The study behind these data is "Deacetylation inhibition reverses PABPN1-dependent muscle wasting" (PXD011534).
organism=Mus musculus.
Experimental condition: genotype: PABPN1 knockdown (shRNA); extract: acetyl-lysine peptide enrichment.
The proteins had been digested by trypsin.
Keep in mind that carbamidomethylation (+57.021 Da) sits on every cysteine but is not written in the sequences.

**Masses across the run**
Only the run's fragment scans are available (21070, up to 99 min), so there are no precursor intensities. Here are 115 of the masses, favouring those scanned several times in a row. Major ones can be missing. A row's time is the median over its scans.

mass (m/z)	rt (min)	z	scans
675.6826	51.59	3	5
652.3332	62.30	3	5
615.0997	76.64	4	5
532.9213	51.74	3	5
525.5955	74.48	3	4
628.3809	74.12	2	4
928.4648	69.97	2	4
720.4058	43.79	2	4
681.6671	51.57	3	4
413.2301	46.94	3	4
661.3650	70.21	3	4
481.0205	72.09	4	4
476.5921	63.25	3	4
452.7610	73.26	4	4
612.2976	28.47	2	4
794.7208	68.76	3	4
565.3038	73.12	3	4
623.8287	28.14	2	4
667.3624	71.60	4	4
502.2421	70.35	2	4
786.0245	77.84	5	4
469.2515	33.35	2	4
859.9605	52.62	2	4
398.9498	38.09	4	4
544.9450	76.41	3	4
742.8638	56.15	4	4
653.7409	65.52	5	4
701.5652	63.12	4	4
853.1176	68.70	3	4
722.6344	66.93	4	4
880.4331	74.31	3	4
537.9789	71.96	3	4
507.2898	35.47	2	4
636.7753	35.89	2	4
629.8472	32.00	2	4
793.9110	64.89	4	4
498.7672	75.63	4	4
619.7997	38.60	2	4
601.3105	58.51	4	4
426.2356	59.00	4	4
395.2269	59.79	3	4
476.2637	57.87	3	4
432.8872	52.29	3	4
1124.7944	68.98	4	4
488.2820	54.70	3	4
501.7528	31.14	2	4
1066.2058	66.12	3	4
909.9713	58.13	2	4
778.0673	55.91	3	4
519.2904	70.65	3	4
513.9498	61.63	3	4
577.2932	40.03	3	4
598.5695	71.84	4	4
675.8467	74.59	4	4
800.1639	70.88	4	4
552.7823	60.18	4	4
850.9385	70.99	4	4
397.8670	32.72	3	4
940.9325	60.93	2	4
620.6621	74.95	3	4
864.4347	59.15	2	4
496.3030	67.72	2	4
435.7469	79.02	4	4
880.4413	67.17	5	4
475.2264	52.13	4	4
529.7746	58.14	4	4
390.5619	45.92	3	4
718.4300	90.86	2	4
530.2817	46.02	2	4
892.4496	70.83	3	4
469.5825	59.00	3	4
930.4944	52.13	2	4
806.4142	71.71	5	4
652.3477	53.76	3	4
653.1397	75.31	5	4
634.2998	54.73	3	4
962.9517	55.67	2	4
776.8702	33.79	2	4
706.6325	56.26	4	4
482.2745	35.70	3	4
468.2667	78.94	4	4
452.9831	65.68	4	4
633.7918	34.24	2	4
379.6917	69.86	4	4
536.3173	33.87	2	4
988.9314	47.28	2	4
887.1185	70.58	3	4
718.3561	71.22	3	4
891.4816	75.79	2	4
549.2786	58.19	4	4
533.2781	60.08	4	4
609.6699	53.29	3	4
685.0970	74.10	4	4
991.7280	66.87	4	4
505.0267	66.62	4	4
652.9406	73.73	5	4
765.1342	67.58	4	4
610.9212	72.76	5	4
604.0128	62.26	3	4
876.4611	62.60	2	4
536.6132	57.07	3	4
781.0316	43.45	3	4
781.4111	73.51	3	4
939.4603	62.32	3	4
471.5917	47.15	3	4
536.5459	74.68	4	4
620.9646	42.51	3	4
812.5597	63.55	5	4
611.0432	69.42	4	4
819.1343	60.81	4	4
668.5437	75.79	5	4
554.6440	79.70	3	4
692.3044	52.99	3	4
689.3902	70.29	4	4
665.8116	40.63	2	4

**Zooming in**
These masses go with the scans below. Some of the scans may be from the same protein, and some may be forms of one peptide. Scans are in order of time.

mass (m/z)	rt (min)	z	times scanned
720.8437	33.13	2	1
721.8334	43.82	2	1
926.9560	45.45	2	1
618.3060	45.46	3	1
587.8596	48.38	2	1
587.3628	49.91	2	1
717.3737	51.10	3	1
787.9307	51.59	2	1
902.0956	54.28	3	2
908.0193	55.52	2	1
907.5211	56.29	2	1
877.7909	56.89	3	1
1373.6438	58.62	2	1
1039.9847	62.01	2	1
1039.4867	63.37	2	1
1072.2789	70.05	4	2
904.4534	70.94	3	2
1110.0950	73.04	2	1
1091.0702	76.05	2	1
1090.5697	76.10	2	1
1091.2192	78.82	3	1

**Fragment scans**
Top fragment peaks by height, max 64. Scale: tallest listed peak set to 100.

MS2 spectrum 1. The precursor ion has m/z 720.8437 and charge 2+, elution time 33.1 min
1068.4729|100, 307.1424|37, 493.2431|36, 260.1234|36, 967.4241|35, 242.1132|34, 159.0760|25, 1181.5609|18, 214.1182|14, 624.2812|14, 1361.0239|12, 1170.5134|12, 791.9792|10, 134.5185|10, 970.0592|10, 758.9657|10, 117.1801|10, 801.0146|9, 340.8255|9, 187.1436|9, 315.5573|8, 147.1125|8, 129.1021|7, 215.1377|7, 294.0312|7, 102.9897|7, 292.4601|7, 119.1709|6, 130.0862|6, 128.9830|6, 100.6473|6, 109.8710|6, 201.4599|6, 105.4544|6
Suggested sequence: TGTLTTNQMSVCK [near certain]
Source protein: Sarcoplasmic/endoplasmic reticulum calcium ATPase 1 (Atp2a1, Q8R429)
Fragment matches: 147.1125 [y(1)], 307.1424 [y(2)], 493.2431 [y(4)], 624.2812 [y(5)], 967.4241 [y(8)], 1068.4729 [y(9)], 1181.5609 [y(10)], 159.0760 [b(2)], 260.1234 [b(3)], 129.1021 [y(1)-H2O], 130.0862 [y(1)-NH3], 242.1132 [b(3)-H2O], 187.1436 [internal TL-CO], 215.1377 [internal TL]

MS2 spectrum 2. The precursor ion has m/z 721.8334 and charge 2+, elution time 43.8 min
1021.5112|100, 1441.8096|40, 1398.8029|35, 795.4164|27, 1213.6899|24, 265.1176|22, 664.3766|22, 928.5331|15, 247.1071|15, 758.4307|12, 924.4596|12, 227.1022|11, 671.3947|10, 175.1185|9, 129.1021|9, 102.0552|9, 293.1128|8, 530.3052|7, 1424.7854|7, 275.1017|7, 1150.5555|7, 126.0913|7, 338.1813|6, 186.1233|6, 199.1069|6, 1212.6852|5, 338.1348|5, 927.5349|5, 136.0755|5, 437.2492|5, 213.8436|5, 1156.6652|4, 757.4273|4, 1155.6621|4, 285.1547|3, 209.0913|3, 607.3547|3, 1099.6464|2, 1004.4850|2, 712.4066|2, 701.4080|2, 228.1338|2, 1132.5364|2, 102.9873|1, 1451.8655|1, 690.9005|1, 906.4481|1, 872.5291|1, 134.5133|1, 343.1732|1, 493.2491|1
Suggested sequence: EYEPEMGK(ac)VYR [near certain]
Source protein: Sarcoplasmic/endoplasmic reticulum calcium ATPase 1 (Atp2a1, Q8R429) (or a close relative)
Fragment matches: 175.1185 [y(1)], 338.1813 [y(2)], 437.2492 [y(3)], 607.3547 [y(4)], 664.3766 [y(5)], 795.4164 [y(6)], 924.4596 [y(7)], 1021.5112 [y(8)], 1150.5555 [y(9)], 293.1128 [b(2)], 906.4481 [y(7)-H2O], 1004.4850 [y(8)-NH3], 1132.5364 [y(9)-H2O], 275.1017 [b(2)-H2O], 102.0552 [a(1)], 265.1176 [a(2)], 199.1069 [internal EP-CO], 209.0913 [internal EP-H2O], 227.1022 [internal EP], 228.1338 [internal GK(ac)], 126.0913 [imm. K(ac)-NH3], 136.0755 [imm. Y]

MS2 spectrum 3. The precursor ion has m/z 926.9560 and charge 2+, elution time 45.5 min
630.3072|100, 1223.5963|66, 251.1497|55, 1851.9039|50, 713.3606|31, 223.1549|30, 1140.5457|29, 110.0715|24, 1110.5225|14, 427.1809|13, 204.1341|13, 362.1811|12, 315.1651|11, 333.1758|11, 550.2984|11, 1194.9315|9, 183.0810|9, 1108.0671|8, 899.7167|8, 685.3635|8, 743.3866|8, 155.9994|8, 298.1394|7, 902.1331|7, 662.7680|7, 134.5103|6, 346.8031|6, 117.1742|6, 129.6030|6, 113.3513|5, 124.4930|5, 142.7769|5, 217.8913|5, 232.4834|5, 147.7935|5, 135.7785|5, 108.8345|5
Suggested sequence: HLEK(ac)YGPNELPAEEGK [very likely]
Source protein: Sarcoplasmic/endoplasmic reticulum calcium ATPase 1 (Atp2a1, Q8R429)
Fragment matches: 204.1341 [y(2)], 333.1758 [y(3)], 630.3072 [y(6)], 743.3866 [y(7)], 1140.5457 [y(11)], 251.1497 [b(2)], 550.2984 [b(4)], 713.3606 [b(5)], 1110.5225 [b(9)], 1223.5963 [b(10)], 315.1651 [y(3)-H2O], 362.1811 [b(3)-H2O], 223.1549 [a(2)], 685.3635 [a(5)], 298.1394 [internal PAE], 427.1809 [internal PAEE], 110.0715 [imm. H]

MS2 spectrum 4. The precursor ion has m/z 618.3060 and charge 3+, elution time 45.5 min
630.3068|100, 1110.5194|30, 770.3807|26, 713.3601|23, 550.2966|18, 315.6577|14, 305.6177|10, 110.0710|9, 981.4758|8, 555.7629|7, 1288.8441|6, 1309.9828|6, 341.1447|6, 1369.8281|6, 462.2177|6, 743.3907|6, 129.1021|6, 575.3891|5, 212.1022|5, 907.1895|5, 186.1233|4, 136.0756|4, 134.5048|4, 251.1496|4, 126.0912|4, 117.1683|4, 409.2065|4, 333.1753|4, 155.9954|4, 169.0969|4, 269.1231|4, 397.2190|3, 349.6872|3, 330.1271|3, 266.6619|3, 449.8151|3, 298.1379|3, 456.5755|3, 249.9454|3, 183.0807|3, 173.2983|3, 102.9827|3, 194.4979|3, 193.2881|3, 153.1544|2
Same neutral mass as scan 3, in a different charge state and at about the same time. Recurring here: scan 3's b(2), b(4), b(5), b(9), y(3), y(6) and y(7).
Suggested sequence: HLEK(ac)YGPNELPAEEGK [near certain]
Source protein: Sarcoplasmic/endoplasmic reticulum calcium ATPase 1 (Atp2a1, Q8R429)
Fragment matches: 333.1753 [y(3)], 462.2177 [y(4)], 630.3068 [y(6)], 315.6577 [y(6) 2+], 743.3907 [y(7)], 251.1496 [b(2)], 550.2966 [b(4)], 713.3601 [b(5)], 770.3807 [b(6)], 981.4758 [b(8)], 1110.5194 [b(9)], 555.7629 [b(9) 2+], 129.1021 [y(1)-H2O], 186.1233 [y(2)-H2O], 169.0969 [internal PA], 212.1022 [internal PN], 269.1231 [internal GPN], 298.1379 [internal PAE], 330.1271 [internal AEE], 341.1447 [internal PNE], 110.0710 [imm. H], 126.0912 [imm. K(ac)-NH3], 136.0756 [imm. Y]

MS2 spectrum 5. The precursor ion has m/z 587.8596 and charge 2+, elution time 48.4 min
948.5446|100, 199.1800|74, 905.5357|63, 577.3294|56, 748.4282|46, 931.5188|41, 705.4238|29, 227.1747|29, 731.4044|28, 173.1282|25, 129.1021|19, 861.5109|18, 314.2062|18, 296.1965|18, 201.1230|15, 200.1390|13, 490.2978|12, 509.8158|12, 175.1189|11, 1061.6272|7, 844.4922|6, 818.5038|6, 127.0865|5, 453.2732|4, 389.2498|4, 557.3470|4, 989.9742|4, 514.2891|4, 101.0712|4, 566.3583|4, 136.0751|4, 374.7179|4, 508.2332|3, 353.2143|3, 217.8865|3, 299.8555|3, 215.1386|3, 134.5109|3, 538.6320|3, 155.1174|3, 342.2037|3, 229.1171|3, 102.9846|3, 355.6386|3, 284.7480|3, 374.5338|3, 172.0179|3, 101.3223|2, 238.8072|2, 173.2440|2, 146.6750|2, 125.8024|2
Suggested sequence: ILSIK(carb)STTLR [very likely]
Source protein: Sarcoplasmic/endoplasmic reticulum calcium ATPase 1 (Atp2a1, Q8R429)
Fragment matches: 175.1189 [y(1)], 389.2498 [y(3)], 490.2978 [y(4)], 577.3294 [y(5)], 748.4282 [y(6)], 374.7179 [y(6) 2+], 861.5109 [y(7)], 948.5446 [y(8)], 1061.6272 [y(9)], 227.1747 [b(2)], 314.2062 [b(3)], 731.4044 [y(6)-NH3], 844.4922 [y(7)-NH3], 931.5188 [y(8)-NH3], 296.1965 [b(3)-H2O], 199.1800 [a(2)], 173.1282 [internal LS-CO], 201.1230 [internal LS], 215.1386 [internal TL]

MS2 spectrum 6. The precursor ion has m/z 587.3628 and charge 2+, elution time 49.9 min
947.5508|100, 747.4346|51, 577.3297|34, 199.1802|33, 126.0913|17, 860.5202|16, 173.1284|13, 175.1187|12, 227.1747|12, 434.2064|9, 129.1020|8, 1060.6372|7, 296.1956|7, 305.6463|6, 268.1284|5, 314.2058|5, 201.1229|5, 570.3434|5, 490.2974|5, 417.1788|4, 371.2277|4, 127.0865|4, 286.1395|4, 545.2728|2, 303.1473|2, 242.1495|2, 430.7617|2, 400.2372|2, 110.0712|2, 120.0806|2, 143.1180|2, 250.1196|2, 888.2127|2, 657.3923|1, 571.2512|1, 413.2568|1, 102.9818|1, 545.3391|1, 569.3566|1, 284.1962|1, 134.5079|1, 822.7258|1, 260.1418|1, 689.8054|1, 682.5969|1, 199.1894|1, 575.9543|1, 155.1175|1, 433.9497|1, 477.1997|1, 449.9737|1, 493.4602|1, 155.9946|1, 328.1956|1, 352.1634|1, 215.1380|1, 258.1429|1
Compared with scan 5, this peptide measures about 0.99 Da lighter. Recurring here: scan 5's b(2), b(3), y(1), y(4) and y(5). Shifted by that mass: that scan's y(6) to 747.4346, y(7) to 860.5202, y(8) to 947.5508, y(9) to 1060.6372.
Suggested sequence: ILSIK(ac)STTLR [near certain]
Source protein: Sarcoplasmic/endoplasmic reticulum calcium ATPase 1 (Atp2a1, Q8R429)
Fragment matches: 175.1187 [y(1)], 490.2974 [y(4)], 577.3297 [y(5)], 747.4346 [y(6)], 860.5202 [y(7)], 430.7617 [y(7) 2+], 947.5508 [y(8)], 1060.6372 [y(9)], 227.1747 [b(2)], 314.2058 [b(3)], 296.1956 [b(3)-H2O], 199.1802 [a(2)], 173.1284 [internal LS-CO], 201.1229 [internal LS], 215.1380 [internal TL], 258.1429 [internal K(ac)S], 284.1962 [internal IK(ac)], 371.2277 [internal SIK(ac)], 126.0913 [imm. K(ac)-NH3], 143.1180 [imm. K(ac)]

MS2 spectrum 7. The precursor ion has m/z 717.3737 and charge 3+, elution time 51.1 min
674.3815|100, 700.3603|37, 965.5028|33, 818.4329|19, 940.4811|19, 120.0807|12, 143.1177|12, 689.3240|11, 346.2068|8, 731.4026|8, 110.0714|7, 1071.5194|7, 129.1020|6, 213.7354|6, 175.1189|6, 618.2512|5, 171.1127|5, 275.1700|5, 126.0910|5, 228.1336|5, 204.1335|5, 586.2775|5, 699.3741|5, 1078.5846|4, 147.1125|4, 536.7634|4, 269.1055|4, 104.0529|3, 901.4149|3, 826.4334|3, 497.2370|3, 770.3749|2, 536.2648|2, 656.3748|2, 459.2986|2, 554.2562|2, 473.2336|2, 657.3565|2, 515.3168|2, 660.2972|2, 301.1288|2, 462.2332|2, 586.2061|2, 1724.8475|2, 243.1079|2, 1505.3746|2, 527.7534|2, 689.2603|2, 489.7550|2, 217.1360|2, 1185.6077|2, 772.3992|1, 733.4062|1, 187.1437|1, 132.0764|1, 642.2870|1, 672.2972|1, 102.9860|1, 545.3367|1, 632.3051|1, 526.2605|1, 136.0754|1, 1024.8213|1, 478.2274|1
Suggested sequence: AVNQDKK(ac)NMLFSGTNIAAGK as its M+1 isotope [likely] / AVNQDK(ac)KNMLFSGTNIAAGK as its M+1 isotope [long shot]
Source protein: Sarcoplasmic/endoplasmic reticulum calcium ATPase 1 (Atp2a1, Q8R429) (or a close relative)
Fragment matches for the first candidate: 147.1125 [y(1)], 204.1335 [y(2)], 275.1700 [y(3)], 346.2068 [y(4)], 674.3815 [y(7)], 731.4026 [y(8)], 818.4329 [y(9)], 965.5028 [y(10)], 1078.5846 [y(11)], 171.1127 [b(2)], 826.4334 [b(7)], 940.4811 [b(8)], 1071.5194 [b(9)], 536.2648 [b(9) 2+], 129.1020 [y(1)-H2O], 656.3748 [y(7)-H2O], 657.3565 [y(7)-NH3], 462.2332 [b(8)-NH3 2+], 527.7534 [b(9)-NH3 2+], 143.1177 [a(2)], 228.1336 [internal NI], 243.1079 [internal NQ], 104.0529 [imm. M], 120.0807 [imm. F], 126.0910 [imm. K(ac)-NH3], 536.7634 [b(9) 2+ 13C]

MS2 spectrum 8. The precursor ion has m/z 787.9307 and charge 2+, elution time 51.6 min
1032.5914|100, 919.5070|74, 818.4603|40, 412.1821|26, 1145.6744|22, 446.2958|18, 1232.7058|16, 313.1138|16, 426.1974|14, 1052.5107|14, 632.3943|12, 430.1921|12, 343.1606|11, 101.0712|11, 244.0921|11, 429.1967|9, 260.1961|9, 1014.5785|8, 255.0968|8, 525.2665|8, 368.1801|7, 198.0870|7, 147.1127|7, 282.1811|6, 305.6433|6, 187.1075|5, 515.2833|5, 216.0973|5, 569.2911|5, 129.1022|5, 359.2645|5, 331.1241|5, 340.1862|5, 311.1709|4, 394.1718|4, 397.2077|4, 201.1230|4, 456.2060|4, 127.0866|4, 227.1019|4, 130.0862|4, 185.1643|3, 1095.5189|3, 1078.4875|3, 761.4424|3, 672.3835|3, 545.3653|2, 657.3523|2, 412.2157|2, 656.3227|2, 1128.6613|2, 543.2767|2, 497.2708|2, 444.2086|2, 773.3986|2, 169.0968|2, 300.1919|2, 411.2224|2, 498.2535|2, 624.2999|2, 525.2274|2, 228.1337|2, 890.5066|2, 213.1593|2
Suggested sequence: VDQSILTGESVSVIK [near certain]
Source protein: Sarcoplasmic/endoplasmic reticulum calcium ATPase 1 (Atp2a1, Q8R429) (or a close relative)
Fragment matches: 147.1127 [y(1)], 260.1961 [y(2)], 359.2645 [y(3)], 446.2958 [y(4)], 545.3653 [y(5)], 632.3943 [y(6)], 761.4424 [y(7)], 818.4603 [y(8)], 919.5070 [y(9)], 1032.5914 [y(10)], 1145.6744 [y(11)], 1232.7058 [y(12)], 343.1606 [b(3)], 430.1921 [b(4)], 543.2767 [b(5)], 129.1022 [y(1)-H2O], 130.0862 [y(1)-NH3], 1014.5785 [y(10)-H2O], 412.1821 [b(4)-H2O], 525.2665 [b(5)-H2O], 187.1075 [a(2)], 515.2833 [a(5)], 185.1643 [internal VI-CO], 198.0870 [internal QS-H2O], 201.1230 [internal SI], 213.1593 [internal VI], 216.0973 [internal QS], 244.0921 [internal DQ], 282.1811 [internal SVI-H2O], 300.1919 [internal SVI], 313.1138 [internal DQS-H2O], 331.1241 [internal DQS], 444.2086 [internal DQSI], 101.0712 [imm. Q]

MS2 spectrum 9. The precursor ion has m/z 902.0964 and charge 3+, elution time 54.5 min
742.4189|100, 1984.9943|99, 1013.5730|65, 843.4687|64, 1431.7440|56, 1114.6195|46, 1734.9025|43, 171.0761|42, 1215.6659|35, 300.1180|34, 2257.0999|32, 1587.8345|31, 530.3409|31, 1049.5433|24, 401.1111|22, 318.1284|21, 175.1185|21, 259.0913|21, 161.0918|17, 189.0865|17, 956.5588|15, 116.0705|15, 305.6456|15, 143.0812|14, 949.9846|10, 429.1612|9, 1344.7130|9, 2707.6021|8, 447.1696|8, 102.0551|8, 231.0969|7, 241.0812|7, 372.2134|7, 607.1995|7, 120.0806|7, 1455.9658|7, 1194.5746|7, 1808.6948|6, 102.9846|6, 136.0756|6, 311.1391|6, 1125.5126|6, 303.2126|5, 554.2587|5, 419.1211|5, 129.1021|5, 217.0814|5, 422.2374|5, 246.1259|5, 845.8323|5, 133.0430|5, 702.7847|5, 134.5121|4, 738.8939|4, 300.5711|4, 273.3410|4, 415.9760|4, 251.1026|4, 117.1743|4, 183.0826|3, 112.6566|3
Suggested sequence: STEECLSYFGVSETTGLTPDQVKR [near certain]
Source protein: Sarcoplasmic/endoplasmic reticulum calcium ATPase 1 (Atp2a1, Q8R429)
Fragment matches: 175.1185 [y(1)], 303.2126 [y(2)], 530.3409 [y(4)], 742.4189 [y(6)], 843.4687 [y(7)], 422.2374 [y(7) 2+], 956.5588 [y(8)], 1013.5730 [y(9)], 1114.6195 [y(10)], 1215.6659 [y(11)], 1344.7130 [y(12)], 1431.7440 [y(13)], 1587.8345 [y(15)], 1734.9025 [y(16)], 1984.9943 [y(18)], 1049.5433 [y(19) 2+], 189.0865 [b(2)], 318.1284 [b(3)], 447.1696 [b(4)], 607.1995 [b(5)], 171.0761 [b(2)-H2O], 300.1180 [b(3)-H2O], 429.1612 [b(4)-H2O], 161.0918 [a(2)], 217.0814 [internal SE], 231.0969 [internal TE], 241.0812 [internal EE-H2O], 251.1026 [internal SY], 259.0913 [internal EE], 311.1391 [internal YF], 401.1111 [internal EEC-H2O], 419.1211 [internal EEC], 102.0551 [imm. E], 120.0806 [imm. F], 133.0430 [imm. C(cam)], 136.0756 [imm. Y]

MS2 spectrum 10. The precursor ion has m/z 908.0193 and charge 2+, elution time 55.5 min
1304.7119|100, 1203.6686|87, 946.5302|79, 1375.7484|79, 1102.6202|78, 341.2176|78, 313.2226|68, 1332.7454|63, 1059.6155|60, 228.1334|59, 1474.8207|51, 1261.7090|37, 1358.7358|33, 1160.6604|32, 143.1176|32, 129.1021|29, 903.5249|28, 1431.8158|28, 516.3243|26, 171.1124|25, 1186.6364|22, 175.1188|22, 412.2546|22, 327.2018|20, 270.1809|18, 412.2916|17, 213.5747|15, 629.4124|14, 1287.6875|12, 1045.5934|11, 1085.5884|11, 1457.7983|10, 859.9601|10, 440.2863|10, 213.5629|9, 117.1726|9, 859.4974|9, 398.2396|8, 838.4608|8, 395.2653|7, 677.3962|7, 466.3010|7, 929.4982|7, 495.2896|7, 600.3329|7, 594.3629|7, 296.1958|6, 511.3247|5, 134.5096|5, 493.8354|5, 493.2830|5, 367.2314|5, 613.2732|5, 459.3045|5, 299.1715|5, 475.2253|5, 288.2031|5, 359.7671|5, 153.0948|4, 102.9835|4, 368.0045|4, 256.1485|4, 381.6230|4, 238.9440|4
Suggested sequence: AVGIVATTGVSTEIGK(carb)IR [very likely]
Source protein: Sarcoplasmic/endoplasmic reticulum calcium ATPase 1 (Atp2a1, Q8R429)
Fragment matches: 175.1188 [y(1)], 288.2031 [y(2)], 459.3045 [y(3)], 516.3243 [y(4)], 629.4124 [y(5)], 859.4974 [y(7)], 946.5302 [y(8)], 1045.5934 [y(9)], 1102.6202 [y(10)], 1203.6686 [y(11)], 1304.7119 [y(12)], 1375.7484 [y(13)], 1474.8207 [y(14)], 171.1124 [b(2)], 228.1334 [b(3)], 341.2176 [b(4)], 440.2863 [b(5)], 511.3247 [b(6)], 1186.6364 [b(13)], 929.4982 [y(8)-NH3], 1085.5884 [y(10)-NH3], 1287.6875 [y(12)-NH3], 1358.7358 [y(13)-NH3], 1457.7983 [y(14)-NH3], 594.3629 [b(7)-H2O], 143.1176 [a(2)], 313.2226 [a(4)], 412.2916 [a(5)], 270.1809 [internal VGI]

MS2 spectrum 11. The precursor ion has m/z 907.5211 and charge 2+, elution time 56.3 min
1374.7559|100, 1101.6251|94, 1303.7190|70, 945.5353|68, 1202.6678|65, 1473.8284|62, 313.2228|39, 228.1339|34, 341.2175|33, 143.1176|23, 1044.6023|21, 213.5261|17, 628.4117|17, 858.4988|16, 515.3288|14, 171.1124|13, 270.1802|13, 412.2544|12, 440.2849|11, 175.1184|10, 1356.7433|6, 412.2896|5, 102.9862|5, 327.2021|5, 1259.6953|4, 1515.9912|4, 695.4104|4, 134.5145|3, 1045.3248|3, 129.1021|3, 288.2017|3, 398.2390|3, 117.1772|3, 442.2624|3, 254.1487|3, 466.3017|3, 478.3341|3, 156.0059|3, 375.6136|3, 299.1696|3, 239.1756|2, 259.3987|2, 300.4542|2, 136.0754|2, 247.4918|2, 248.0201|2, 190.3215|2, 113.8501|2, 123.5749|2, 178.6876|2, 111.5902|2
Against scan 10, the neutral mass is about 1.00 Da lighter. The peaks in common include scan 10's b(2), b(3), b(4), b(5), y(1) and y(2). Moved by the same mass: that scan's y(4) to 515.3288, y(5) to 628.4117, y(7) to 858.4988, y(8) to 945.5353, y(9) to 1044.6023.
Suggested sequence: AVGIVATTGVSTEIGK(ac)IR [near certain]
Source protein: Sarcoplasmic/endoplasmic reticulum calcium ATPase 1 (Atp2a1, Q8R429)
Fragment matches: 175.1184 [y(1)], 288.2017 [y(2)], 515.3288 [y(4)], 628.4117 [y(5)], 858.4988 [y(7)], 945.5353 [y(8)], 1044.6023 [y(9)], 1101.6251 [y(10)], 1202.6678 [y(11)], 1303.7190 [y(12)], 1374.7559 [y(13)], 1473.8284 [y(14)], 171.1124 [b(2)], 228.1339 [b(3)], 341.2175 [b(4)], 440.2849 [b(5)], 1356.7433 [b(15)], 695.4104 [b(8)-H2O], 143.1176 [a(2)], 313.2228 [a(4)], 412.2896 [a(5)], 270.1802 [internal VGI]

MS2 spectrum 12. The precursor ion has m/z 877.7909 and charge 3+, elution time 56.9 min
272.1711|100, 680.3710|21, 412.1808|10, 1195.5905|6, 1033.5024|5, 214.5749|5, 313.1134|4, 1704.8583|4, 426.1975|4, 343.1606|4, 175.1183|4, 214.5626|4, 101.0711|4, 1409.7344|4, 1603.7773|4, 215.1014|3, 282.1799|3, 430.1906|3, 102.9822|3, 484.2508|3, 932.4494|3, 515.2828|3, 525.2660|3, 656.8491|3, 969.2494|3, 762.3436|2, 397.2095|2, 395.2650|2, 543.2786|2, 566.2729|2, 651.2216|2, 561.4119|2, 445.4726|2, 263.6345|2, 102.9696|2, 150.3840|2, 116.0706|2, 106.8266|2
Against scan 8, the neutral mass is about 1056.50 Da heavier. Shared peaks include scan 8's b(3), b(4) and b(5).
Suggested sequence: VDQSILTGESVSVIK(ac)HTDPVPDPR [very likely]
Source protein: Sarcoplasmic/endoplasmic reticulum calcium ATPase 1 (Atp2a1, Q8R429) (or a close relative)
Fragment matches: 175.1183 [y(1)], 272.1711 [y(2)], 484.2508 [y(4)], 680.3710 [y(6)], 1033.5024 [y(9)], 215.1014 [b(2)], 343.1606 [b(3)], 430.1906 [b(4)], 543.2786 [b(5)], 412.1808 [b(4)-H2O], 525.2660 [b(5)-H2O], 515.2828 [a(5)], 101.0711 [imm. Q]

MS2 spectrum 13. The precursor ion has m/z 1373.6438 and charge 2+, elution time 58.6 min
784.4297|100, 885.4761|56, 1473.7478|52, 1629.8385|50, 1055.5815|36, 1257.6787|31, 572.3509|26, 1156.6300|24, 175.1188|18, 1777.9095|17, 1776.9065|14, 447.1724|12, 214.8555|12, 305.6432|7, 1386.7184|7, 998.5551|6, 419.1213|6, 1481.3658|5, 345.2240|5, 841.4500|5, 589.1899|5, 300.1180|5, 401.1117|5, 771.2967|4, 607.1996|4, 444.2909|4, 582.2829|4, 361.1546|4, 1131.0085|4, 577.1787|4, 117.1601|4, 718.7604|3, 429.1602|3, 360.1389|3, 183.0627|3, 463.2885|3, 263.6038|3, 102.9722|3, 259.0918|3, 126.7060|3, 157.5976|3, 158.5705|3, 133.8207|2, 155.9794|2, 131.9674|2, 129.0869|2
Against scan 9, the neutral mass is about 42.01 Da heavier. The peaks in common include scan 9's b(4), b(5) and y(1). Shifted by that mass: that scan's y(2) to 345.2240, y(4) to 572.3509, y(6) to 784.4297, y(7) to 885.4761, y(8) to 998.5551.
Suggested sequence: STEECLSYFGVSETTGLTPDQVK(ac)R [near certain]
Source protein: Sarcoplasmic/endoplasmic reticulum calcium ATPase 1 (Atp2a1, Q8R429)
Fragment matches: 175.1188 [y(1)], 345.2240 [y(2)], 444.2909 [y(3)], 572.3509 [y(4)], 784.4297 [y(6)], 885.4761 [y(7)], 998.5551 [y(8)], 1055.5815 [y(9)], 1156.6300 [y(10)], 1257.6787 [y(11)], 1386.7184 [y(12)], 1473.7478 [y(13)], 1629.8385 [y(15)], 1776.9065 [y(16)], 447.1724 [b(4)], 607.1996 [b(5)], 300.1180 [b(3)-H2O], 429.1602 [b(4)-H2O], 589.1899 [b(5)-H2O], 259.0918 [internal EE], 360.1389 [internal TEE], 361.1546 [internal CLS], 401.1117 [internal EEC-H2O], 419.1213 [internal EEC], 1777.9095 [y(16) 13C]

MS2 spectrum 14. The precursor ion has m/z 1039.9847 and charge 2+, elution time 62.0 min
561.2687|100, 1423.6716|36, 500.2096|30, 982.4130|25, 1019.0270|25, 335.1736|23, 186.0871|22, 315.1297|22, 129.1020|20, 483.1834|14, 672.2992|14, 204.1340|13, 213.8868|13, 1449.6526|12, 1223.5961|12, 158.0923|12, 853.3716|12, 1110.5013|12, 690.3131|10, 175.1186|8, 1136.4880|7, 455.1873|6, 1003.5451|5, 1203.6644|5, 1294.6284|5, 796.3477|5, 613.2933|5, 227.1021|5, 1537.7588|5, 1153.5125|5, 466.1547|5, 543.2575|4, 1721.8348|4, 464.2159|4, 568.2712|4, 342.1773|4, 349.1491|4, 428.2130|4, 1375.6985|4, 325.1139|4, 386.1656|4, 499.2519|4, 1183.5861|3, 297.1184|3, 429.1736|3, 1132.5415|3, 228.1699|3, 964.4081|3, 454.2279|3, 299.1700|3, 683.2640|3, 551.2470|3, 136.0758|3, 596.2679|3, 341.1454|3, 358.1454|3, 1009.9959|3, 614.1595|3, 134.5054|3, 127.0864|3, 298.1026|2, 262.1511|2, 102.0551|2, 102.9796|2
Suggested sequence: NAENAIEALK(ac)EYEPEMGK as its M+1 isotope [near certain]
Source protein: Sarcoplasmic/endoplasmic reticulum calcium ATPase 1 (Atp2a1, Q8R429) (or a close relative)
Fragment matches: 204.1340 [y(2)], 335.1736 [y(3)], 464.2159 [y(4)], 561.2687 [y(5)], 690.3131 [y(6)], 853.3716 [y(7)], 982.4130 [y(8)], 186.0871 [b(2)], 315.1297 [b(3)], 429.1736 [b(4)], 500.2096 [b(5)], 613.2933 [b(6)], 129.1020 [y(1)-H2O], 543.2575 [y(5)-H2O], 672.2992 [y(6)-H2O], 964.4081 [y(8)-H2O], 297.1184 [b(3)-H2O], 298.1026 [b(3)-NH3], 483.1834 [b(5)-NH3], 596.2679 [b(6)-NH3], 796.3477 [b(8)-NH3], 158.0923 [a(2)], 227.1021 [internal EP], 299.1700 [internal NAI], 358.1454 [internal PEM], 386.1656 [internal AENA], 428.2130 [internal ENAI], 102.0551 [imm. E], 136.0758 [imm. Y]

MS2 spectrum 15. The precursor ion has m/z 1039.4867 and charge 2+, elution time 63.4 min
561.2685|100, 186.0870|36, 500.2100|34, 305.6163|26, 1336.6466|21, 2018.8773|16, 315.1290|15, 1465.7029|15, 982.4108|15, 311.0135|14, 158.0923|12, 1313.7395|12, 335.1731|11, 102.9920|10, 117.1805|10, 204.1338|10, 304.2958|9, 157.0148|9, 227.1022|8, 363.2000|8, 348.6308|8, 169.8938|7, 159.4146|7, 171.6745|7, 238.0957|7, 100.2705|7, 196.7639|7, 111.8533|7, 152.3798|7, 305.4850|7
Suggested sequence: NAENAIEALK(ac)EYEPEMGK [near certain]
Source protein: Sarcoplasmic/endoplasmic reticulum calcium ATPase 1 (Atp2a1, Q8R429) (or a close relative)
Fragment matches: 204.1338 [y(2)], 335.1731 [y(3)], 561.2685 [y(5)], 982.4108 [y(8)], 1336.6466 [y(11)], 1465.7029 [y(12)], 186.0870 [b(2)], 315.1290 [b(3)], 500.2100 [b(5)], 158.0923 [a(2)], 227.1022 [internal EP]

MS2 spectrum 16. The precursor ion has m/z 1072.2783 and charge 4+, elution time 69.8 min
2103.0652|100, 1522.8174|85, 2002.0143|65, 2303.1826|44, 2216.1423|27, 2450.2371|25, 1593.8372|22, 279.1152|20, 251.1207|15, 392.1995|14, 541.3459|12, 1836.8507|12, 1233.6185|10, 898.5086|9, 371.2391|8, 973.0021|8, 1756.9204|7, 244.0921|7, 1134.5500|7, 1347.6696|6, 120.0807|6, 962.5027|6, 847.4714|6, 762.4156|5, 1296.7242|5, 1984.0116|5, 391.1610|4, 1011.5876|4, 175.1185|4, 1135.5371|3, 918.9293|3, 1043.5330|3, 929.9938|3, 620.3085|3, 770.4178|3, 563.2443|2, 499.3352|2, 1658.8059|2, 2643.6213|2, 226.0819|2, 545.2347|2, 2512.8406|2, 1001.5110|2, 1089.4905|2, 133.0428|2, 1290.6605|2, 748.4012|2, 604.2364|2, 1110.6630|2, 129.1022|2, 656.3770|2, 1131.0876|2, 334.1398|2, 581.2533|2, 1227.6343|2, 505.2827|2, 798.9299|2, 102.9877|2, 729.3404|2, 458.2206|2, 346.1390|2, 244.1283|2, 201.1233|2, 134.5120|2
Suggested sequence: MFIIDKVDGDVCSLNEFSITGSTYAPEGEVLKNDK(ac)PVR [near certain]
Source protein: Sarcoplasmic/endoplasmic reticulum calcium ATPase 1 (Atp2a1, Q8R429)
Fragment matches: 175.1185 [y(1)], 371.2391 [y(3)], 541.3459 [y(4)], 656.3770 [y(5)], 770.4178 [y(6)], 898.5086 [y(7)], 1011.5876 [y(8)], 1110.6630 [y(9)], 1296.7242 [y(11)], 1522.8174 [y(13)], 1593.8372 [y(14)], 1756.9204 [y(15)], 973.0021 [y(17) 2+], 2002.0143 [y(18)], 1001.5110 [y(18) 2+], 2103.0652 [y(19)], 2216.1423 [y(20)], 2303.1826 [y(21)], 2450.2371 [y(22)], 279.1152 [b(2)], 392.1995 [b(3)], 505.2827 [b(4)], 620.3085 [b(5)], 748.4012 [b(6)], 847.4714 [b(7)], 962.5027 [b(8)], 1134.5500 [b(10)], 1233.6185 [b(11)], 1836.8507 [b(16)], 918.9293 [b(16) 2+], 1984.0116 [y(18)-H2O], 1043.5330 [y(19)-NH3 2+], 251.1207 [a(2)], 201.1233 [internal SL], 226.0819 [internal NE-H2O], 244.0921 [internal NE], 244.1283 [internal DK], 391.1610 [internal NEF], 458.2206 [internal DKVD], 120.0807 [imm. F], 133.0428 [imm. C(cam)]

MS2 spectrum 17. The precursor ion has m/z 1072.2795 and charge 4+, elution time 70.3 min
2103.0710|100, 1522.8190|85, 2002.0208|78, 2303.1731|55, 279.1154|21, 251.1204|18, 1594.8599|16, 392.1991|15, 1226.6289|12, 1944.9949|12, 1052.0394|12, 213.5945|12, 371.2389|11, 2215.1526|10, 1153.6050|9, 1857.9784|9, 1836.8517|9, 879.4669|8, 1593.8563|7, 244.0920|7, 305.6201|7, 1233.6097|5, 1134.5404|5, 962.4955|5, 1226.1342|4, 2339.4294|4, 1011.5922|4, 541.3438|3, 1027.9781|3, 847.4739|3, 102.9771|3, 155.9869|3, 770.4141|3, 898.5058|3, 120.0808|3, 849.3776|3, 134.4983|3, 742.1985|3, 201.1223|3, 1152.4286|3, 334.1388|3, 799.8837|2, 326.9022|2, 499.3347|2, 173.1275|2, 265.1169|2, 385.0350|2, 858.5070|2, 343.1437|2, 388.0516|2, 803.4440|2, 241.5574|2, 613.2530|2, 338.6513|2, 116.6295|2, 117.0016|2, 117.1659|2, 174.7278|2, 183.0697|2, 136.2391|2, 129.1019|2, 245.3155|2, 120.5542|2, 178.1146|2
The same precursor as scan 16 and at about the same time. Recurring here: scan 16's y(6), y(7), y(8), y(13), y(14), y(18), y(19) and y(21).
Suggested sequence: MFIIDKVDGDVCSLNEFSITGSTYAPEGEVLKNDK(ac)PVR [very likely]
Source protein: Sarcoplasmic/endoplasmic reticulum calcium ATPase 1 (Atp2a1, Q8R429)
Fragment matches: 371.2389 [y(3)], 541.3438 [y(4)], 770.4141 [y(6)], 898.5058 [y(7)], 1011.5922 [y(8)], 1522.8190 [y(13)], 1593.8563 [y(14)], 1857.9784 [y(16)], 1944.9949 [y(17)], 2002.0208 [y(18)], 2103.0710 [y(19)], 1052.0394 [y(19) 2+], 2303.1731 [y(21)], 279.1154 [b(2)], 392.1991 [b(3)], 847.4739 [b(7)], 962.4955 [b(8)], 1134.5404 [b(10)], 1233.6097 [b(11)], 1836.8517 [b(16)], 251.1204 [a(2)], 173.1275 [internal SL-CO], 201.1223 [internal SL], 244.0920 [internal NE], 265.1169 [internal TY], 120.0808 [imm. F]

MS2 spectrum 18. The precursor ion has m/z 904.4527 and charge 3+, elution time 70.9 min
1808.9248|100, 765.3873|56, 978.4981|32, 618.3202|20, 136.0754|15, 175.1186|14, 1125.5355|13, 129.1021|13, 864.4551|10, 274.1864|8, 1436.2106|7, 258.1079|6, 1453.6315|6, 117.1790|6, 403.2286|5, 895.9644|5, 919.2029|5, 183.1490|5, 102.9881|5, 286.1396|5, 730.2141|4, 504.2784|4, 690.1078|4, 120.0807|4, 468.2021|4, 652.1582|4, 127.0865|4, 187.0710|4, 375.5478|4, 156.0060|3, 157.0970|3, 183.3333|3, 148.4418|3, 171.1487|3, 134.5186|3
Suggested sequence: VGEATETALTTLVEK(ac)M(ox)NVFNTEVR as its M+1 isotope [very likely]
Source protein: Sarcoplasmic/endoplasmic reticulum calcium ATPase 1 (Atp2a1, Q8R429)
Fragment matches: 175.1186 [y(1)], 274.1864 [y(2)], 403.2286 [y(3)], 504.2784 [y(4)], 618.3202 [y(5)], 765.3873 [y(6)], 864.4551 [y(7)], 978.4981 [y(8)], 1125.5355 [y(9)], 157.0970 [b(2)], 286.1396 [b(3)], 129.1021 [a(2)], 187.0710 [internal GE], 258.1079 [internal GEA], 120.0807 [imm. F]

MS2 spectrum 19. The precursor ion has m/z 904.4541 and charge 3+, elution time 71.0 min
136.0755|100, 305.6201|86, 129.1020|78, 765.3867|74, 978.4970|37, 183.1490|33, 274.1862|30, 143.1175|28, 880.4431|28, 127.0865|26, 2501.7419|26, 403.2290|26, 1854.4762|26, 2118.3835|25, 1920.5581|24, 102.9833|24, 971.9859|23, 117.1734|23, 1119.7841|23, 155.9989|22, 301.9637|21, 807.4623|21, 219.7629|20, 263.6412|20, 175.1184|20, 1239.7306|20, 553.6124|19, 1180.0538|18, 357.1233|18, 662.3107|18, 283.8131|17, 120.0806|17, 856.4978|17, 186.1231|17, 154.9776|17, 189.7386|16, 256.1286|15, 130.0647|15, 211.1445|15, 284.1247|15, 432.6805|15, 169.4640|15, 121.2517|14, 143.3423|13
Suggested sequence: VGEATETALTTLVEK(ac)M(ox)NVFNTEVR as its M+1 isotope [toss-up]
Source protein: Sarcoplasmic/endoplasmic reticulum calcium ATPase 1 (Atp2a1, Q8R429), if the peptide is right
Fragment matches: 175.1184 [y(1)], 274.1862 [y(2)], 403.2290 [y(3)], 765.3867 [y(6)], 978.4970 [y(8)], 129.1020 [a(2)], 120.0806 [imm. F], 143.1175 [imm. K(ac)]

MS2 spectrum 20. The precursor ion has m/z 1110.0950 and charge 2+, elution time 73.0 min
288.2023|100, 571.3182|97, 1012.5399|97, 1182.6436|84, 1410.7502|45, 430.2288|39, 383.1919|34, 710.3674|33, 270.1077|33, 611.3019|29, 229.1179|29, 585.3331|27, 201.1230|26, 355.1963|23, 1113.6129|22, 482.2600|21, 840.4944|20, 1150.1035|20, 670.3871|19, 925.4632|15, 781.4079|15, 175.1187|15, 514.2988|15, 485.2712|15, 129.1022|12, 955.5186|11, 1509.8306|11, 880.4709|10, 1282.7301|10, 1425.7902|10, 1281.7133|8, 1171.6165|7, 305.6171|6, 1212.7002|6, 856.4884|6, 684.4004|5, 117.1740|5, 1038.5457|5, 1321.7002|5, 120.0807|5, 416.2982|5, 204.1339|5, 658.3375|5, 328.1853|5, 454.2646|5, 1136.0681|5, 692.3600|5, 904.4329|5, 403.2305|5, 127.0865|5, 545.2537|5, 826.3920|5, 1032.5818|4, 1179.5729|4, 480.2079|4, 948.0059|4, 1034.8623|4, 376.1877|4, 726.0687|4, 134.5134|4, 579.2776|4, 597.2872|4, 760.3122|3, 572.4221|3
Suggested sequence: DIVPGDIVEVAVGDK(ac)VPADIR [likely] / DIVPGDIVEVAVGDK(ac)VPADLR [long shot]
Source protein: Sarcoplasmic/endoplasmic reticulum calcium ATPase 1 (Atp2a1, Q8R429) (or a close relative)
Fragment matches for the first candidate: 175.1187 [y(1)], 288.2023 [y(2)], 403.2305 [y(3)], 571.3182 [y(5)], 670.3871 [y(6)], 840.4944 [y(7)], 955.5186 [y(8)], 1012.5399 [y(9)], 1182.6436 [y(11)], 1281.7133 [y(12)], 1410.7502 [y(13)], 1509.8306 [y(14)], 229.1179 [b(2)], 328.1853 [b(3)], 482.2600 [b(5)], 597.2872 [b(6)], 710.3674 [b(7)], 579.2776 [b(6)-H2O], 692.3600 [b(7)-H2O], 201.1230 [a(2)], 454.2646 [a(5)], 270.1077 [internal PGD], 383.1919 [internal PGDI], 611.3019 [internal PGDIVE]

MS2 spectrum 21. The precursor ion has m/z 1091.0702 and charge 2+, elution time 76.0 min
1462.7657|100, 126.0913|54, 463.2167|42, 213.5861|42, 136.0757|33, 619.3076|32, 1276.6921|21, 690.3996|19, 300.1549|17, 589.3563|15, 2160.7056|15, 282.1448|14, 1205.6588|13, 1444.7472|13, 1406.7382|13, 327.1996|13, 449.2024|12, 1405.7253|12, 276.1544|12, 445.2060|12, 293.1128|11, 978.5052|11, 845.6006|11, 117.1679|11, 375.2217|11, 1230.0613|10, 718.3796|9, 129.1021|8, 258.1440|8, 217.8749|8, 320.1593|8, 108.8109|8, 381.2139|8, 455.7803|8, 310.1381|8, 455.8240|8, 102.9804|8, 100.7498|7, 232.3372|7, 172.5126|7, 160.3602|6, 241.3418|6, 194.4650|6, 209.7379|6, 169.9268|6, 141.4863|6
Suggested sequence: GVYEK(ac)VGEATETALTTLVEK as its M+1 isotope [near certain]
Source protein: Sarcoplasmic/endoplasmic reticulum calcium ATPase 1 (Atp2a1, Q8R429)
Fragment matches: 276.1544 [y(2)], 375.2217 [y(3)], 589.3563 [y(5)], 690.3996 [y(6)], 1205.6588 [y(11)], 1276.6921 [y(12)], 1405.7253 [y(13)], 1462.7657 [y(14)], 320.1593 [b(3)], 449.2024 [b(4)], 619.3076 [b(5)], 718.3796 [b(6)], 258.1440 [y(2)-H2O], 1444.7472 [y(14)-H2O], 129.1021 [a(2)], 282.1448 [internal EK(ac)-H2O], 293.1128 [internal YE], 300.1549 [internal EK(ac)], 327.1996 [internal K(ac)VG], 445.2060 [internal YEK(ac)-H2O], 463.2167 [internal YEK(ac)], 126.0913 [imm. K(ac)-NH3], 136.0757 [imm. Y], 1406.7382 [y(13) 13C]

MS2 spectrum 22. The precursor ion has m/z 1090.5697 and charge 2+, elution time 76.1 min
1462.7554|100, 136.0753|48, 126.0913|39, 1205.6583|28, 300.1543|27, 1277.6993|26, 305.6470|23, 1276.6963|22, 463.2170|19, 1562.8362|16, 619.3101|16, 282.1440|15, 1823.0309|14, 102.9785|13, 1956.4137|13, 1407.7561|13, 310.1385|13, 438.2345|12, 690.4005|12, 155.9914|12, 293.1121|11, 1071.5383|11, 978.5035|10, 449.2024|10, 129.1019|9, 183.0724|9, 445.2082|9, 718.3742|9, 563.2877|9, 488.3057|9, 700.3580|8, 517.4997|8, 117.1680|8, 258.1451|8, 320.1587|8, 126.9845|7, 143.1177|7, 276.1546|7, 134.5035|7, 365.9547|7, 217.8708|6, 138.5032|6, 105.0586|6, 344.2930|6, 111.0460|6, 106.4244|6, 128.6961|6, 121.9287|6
Suggested sequence: GVYEK(ac)VGEATETALTTLVEK [very likely]
Source protein: Sarcoplasmic/endoplasmic reticulum calcium ATPase 1 (Atp2a1, Q8R429)
Fragment matches: 276.1546 [y(2)], 488.3057 [y(4)], 690.4005 [y(6)], 1205.6583 [y(11)], 1276.6963 [y(12)], 1462.7554 [y(14)], 320.1587 [b(3)], 449.2024 [b(4)], 619.3101 [b(5)], 718.3742 [b(6)], 258.1451 [y(2)-H2O], 700.3580 [b(6)-H2O], 129.1019 [a(2)], 282.1440 [internal EK(ac)-H2O], 293.1121 [internal YE], 300.1543 [internal EK(ac)], 445.2082 [internal YEK(ac)-H2O], 463.2170 [internal YEK(ac)], 126.0913 [imm. K(ac)-NH3], 136.0753 [imm. Y], 143.1177 [imm. K(ac)], 1277.6993 [y(12) 13C]

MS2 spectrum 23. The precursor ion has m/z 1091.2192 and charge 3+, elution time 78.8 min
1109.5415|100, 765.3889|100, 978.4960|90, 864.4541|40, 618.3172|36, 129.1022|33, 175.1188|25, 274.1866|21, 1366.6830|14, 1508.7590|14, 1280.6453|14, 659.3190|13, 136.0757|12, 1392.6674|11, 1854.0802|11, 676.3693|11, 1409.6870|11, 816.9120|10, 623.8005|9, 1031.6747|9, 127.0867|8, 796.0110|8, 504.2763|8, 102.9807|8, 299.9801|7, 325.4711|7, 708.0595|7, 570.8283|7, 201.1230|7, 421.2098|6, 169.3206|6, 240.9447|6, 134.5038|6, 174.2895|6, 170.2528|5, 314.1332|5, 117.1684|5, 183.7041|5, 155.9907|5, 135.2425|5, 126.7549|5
Suggested sequence: GVYEKVGEATETALTTLVEK(carb)MNVFNTEVR [toss-up]
Source protein: Sarcoplasmic/endoplasmic reticulum calcium ATPase 1 (Atp2a1, Q8R429), if the peptide is right
Fragment matches: 175.1188 [y(1)], 274.1866 [y(2)], 504.2763 [y(4)], 618.3172 [y(5)], 765.3889 [y(6)], 864.4541 [y(7)], 978.4960 [y(8)], 1109.5415 [y(9)], 1280.6453 [y(10)], 1409.6870 [y(11)], 1508.7590 [y(12)], 676.3693 [b(6)], 1392.6674 [y(11)-NH3], 623.8005 [b(12)-H2O 2+], 659.3190 [b(13)-H2O 2+], 816.9120 [b(16)-H2O 2+], 129.1022 [a(2)], 421.2098 [internal YEK], 136.0757 [imm. Y]

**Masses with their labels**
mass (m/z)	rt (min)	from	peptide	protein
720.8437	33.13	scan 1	TGTLTTNQMSVCK	Atp2a1
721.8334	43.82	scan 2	EYEPEMGK(ac)VYR	Atp2a1 (or a close relative)
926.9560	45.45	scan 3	HLEK(ac)YGPNELPAEEGK	Atp2a1
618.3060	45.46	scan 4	HLEK(ac)YGPNELPAEEGK	Atp2a1
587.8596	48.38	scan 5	ILSIK(carb)STTLR	Atp2a1
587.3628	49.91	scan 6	ILSIK(ac)STTLR	Atp2a1
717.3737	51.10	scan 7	AVNQDKK(ac)NMLFSGTNIAAGK as its M+1 isotope (site uncertain)	Atp2a1 (or a close relative)
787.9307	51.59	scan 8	VDQSILTGESVSVIK	Atp2a1 (or a close relative)
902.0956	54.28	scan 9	STEECLSYFGVSETTGLTPDQVKR	Atp2a1
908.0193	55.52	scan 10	AVGIVATTGVSTEIGK(carb)IR	Atp2a1
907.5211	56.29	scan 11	AVGIVATTGVSTEIGK(ac)IR	Atp2a1
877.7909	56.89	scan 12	VDQSILTGESVSVIK(ac)HTDPVPDPR	Atp2a1 (or a close relative)
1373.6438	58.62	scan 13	STEECLSYFGVSETTGLTPDQVK(ac)R	Atp2a1
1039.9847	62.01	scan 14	NAENAIEALK(ac)EYEPEMGK as its M+1 isotope	Atp2a1 (or a close relative)
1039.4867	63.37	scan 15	NAENAIEALK(ac)EYEPEMGK	Atp2a1 (or a close relative)
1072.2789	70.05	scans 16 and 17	MFIIDKVDGDVCSLNEFSITGSTYAPEGEVLKNDK(ac)PVR	Atp2a1
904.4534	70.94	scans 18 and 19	VGEATETALTTLVEK(ac)M(ox)NVFNTEVR as its M+1 isotope	Atp2a1
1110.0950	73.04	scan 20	DIVPGDIVEVAVGDK(ac)VPADIR (I or L uncertain)	Atp2a1 (or a close relative)
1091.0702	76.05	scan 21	GVYEK(ac)VGEATETALTTLVEK as its M+1 isotope	Atp2a1
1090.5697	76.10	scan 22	GVYEK(ac)VGEATETALTTLVEK	Atp2a1
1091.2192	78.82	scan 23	GVYEKVGEATETALTTLVEK(carb)MNVFNTEVR (only a guess)	Atp2a1, if the peptide is right

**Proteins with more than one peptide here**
- Scans 1, 2, 3, 4, 5, 6, 7, 8, 9, 10, 11, 12, 13, 14, 15, 16, 17, 18, 20, 21 and 22: 14 peptides of Sarcoplasmic/endoplasmic reticulum calcium ATPase 1 (Atp2a1, Q8R429). These scans cover residues 8-47, 111-131, 144-236, 353-403 and 432-460 of its 994 residues. 6 of the peptides could also come from a close relative. Scans 19 and 23 may belong here too.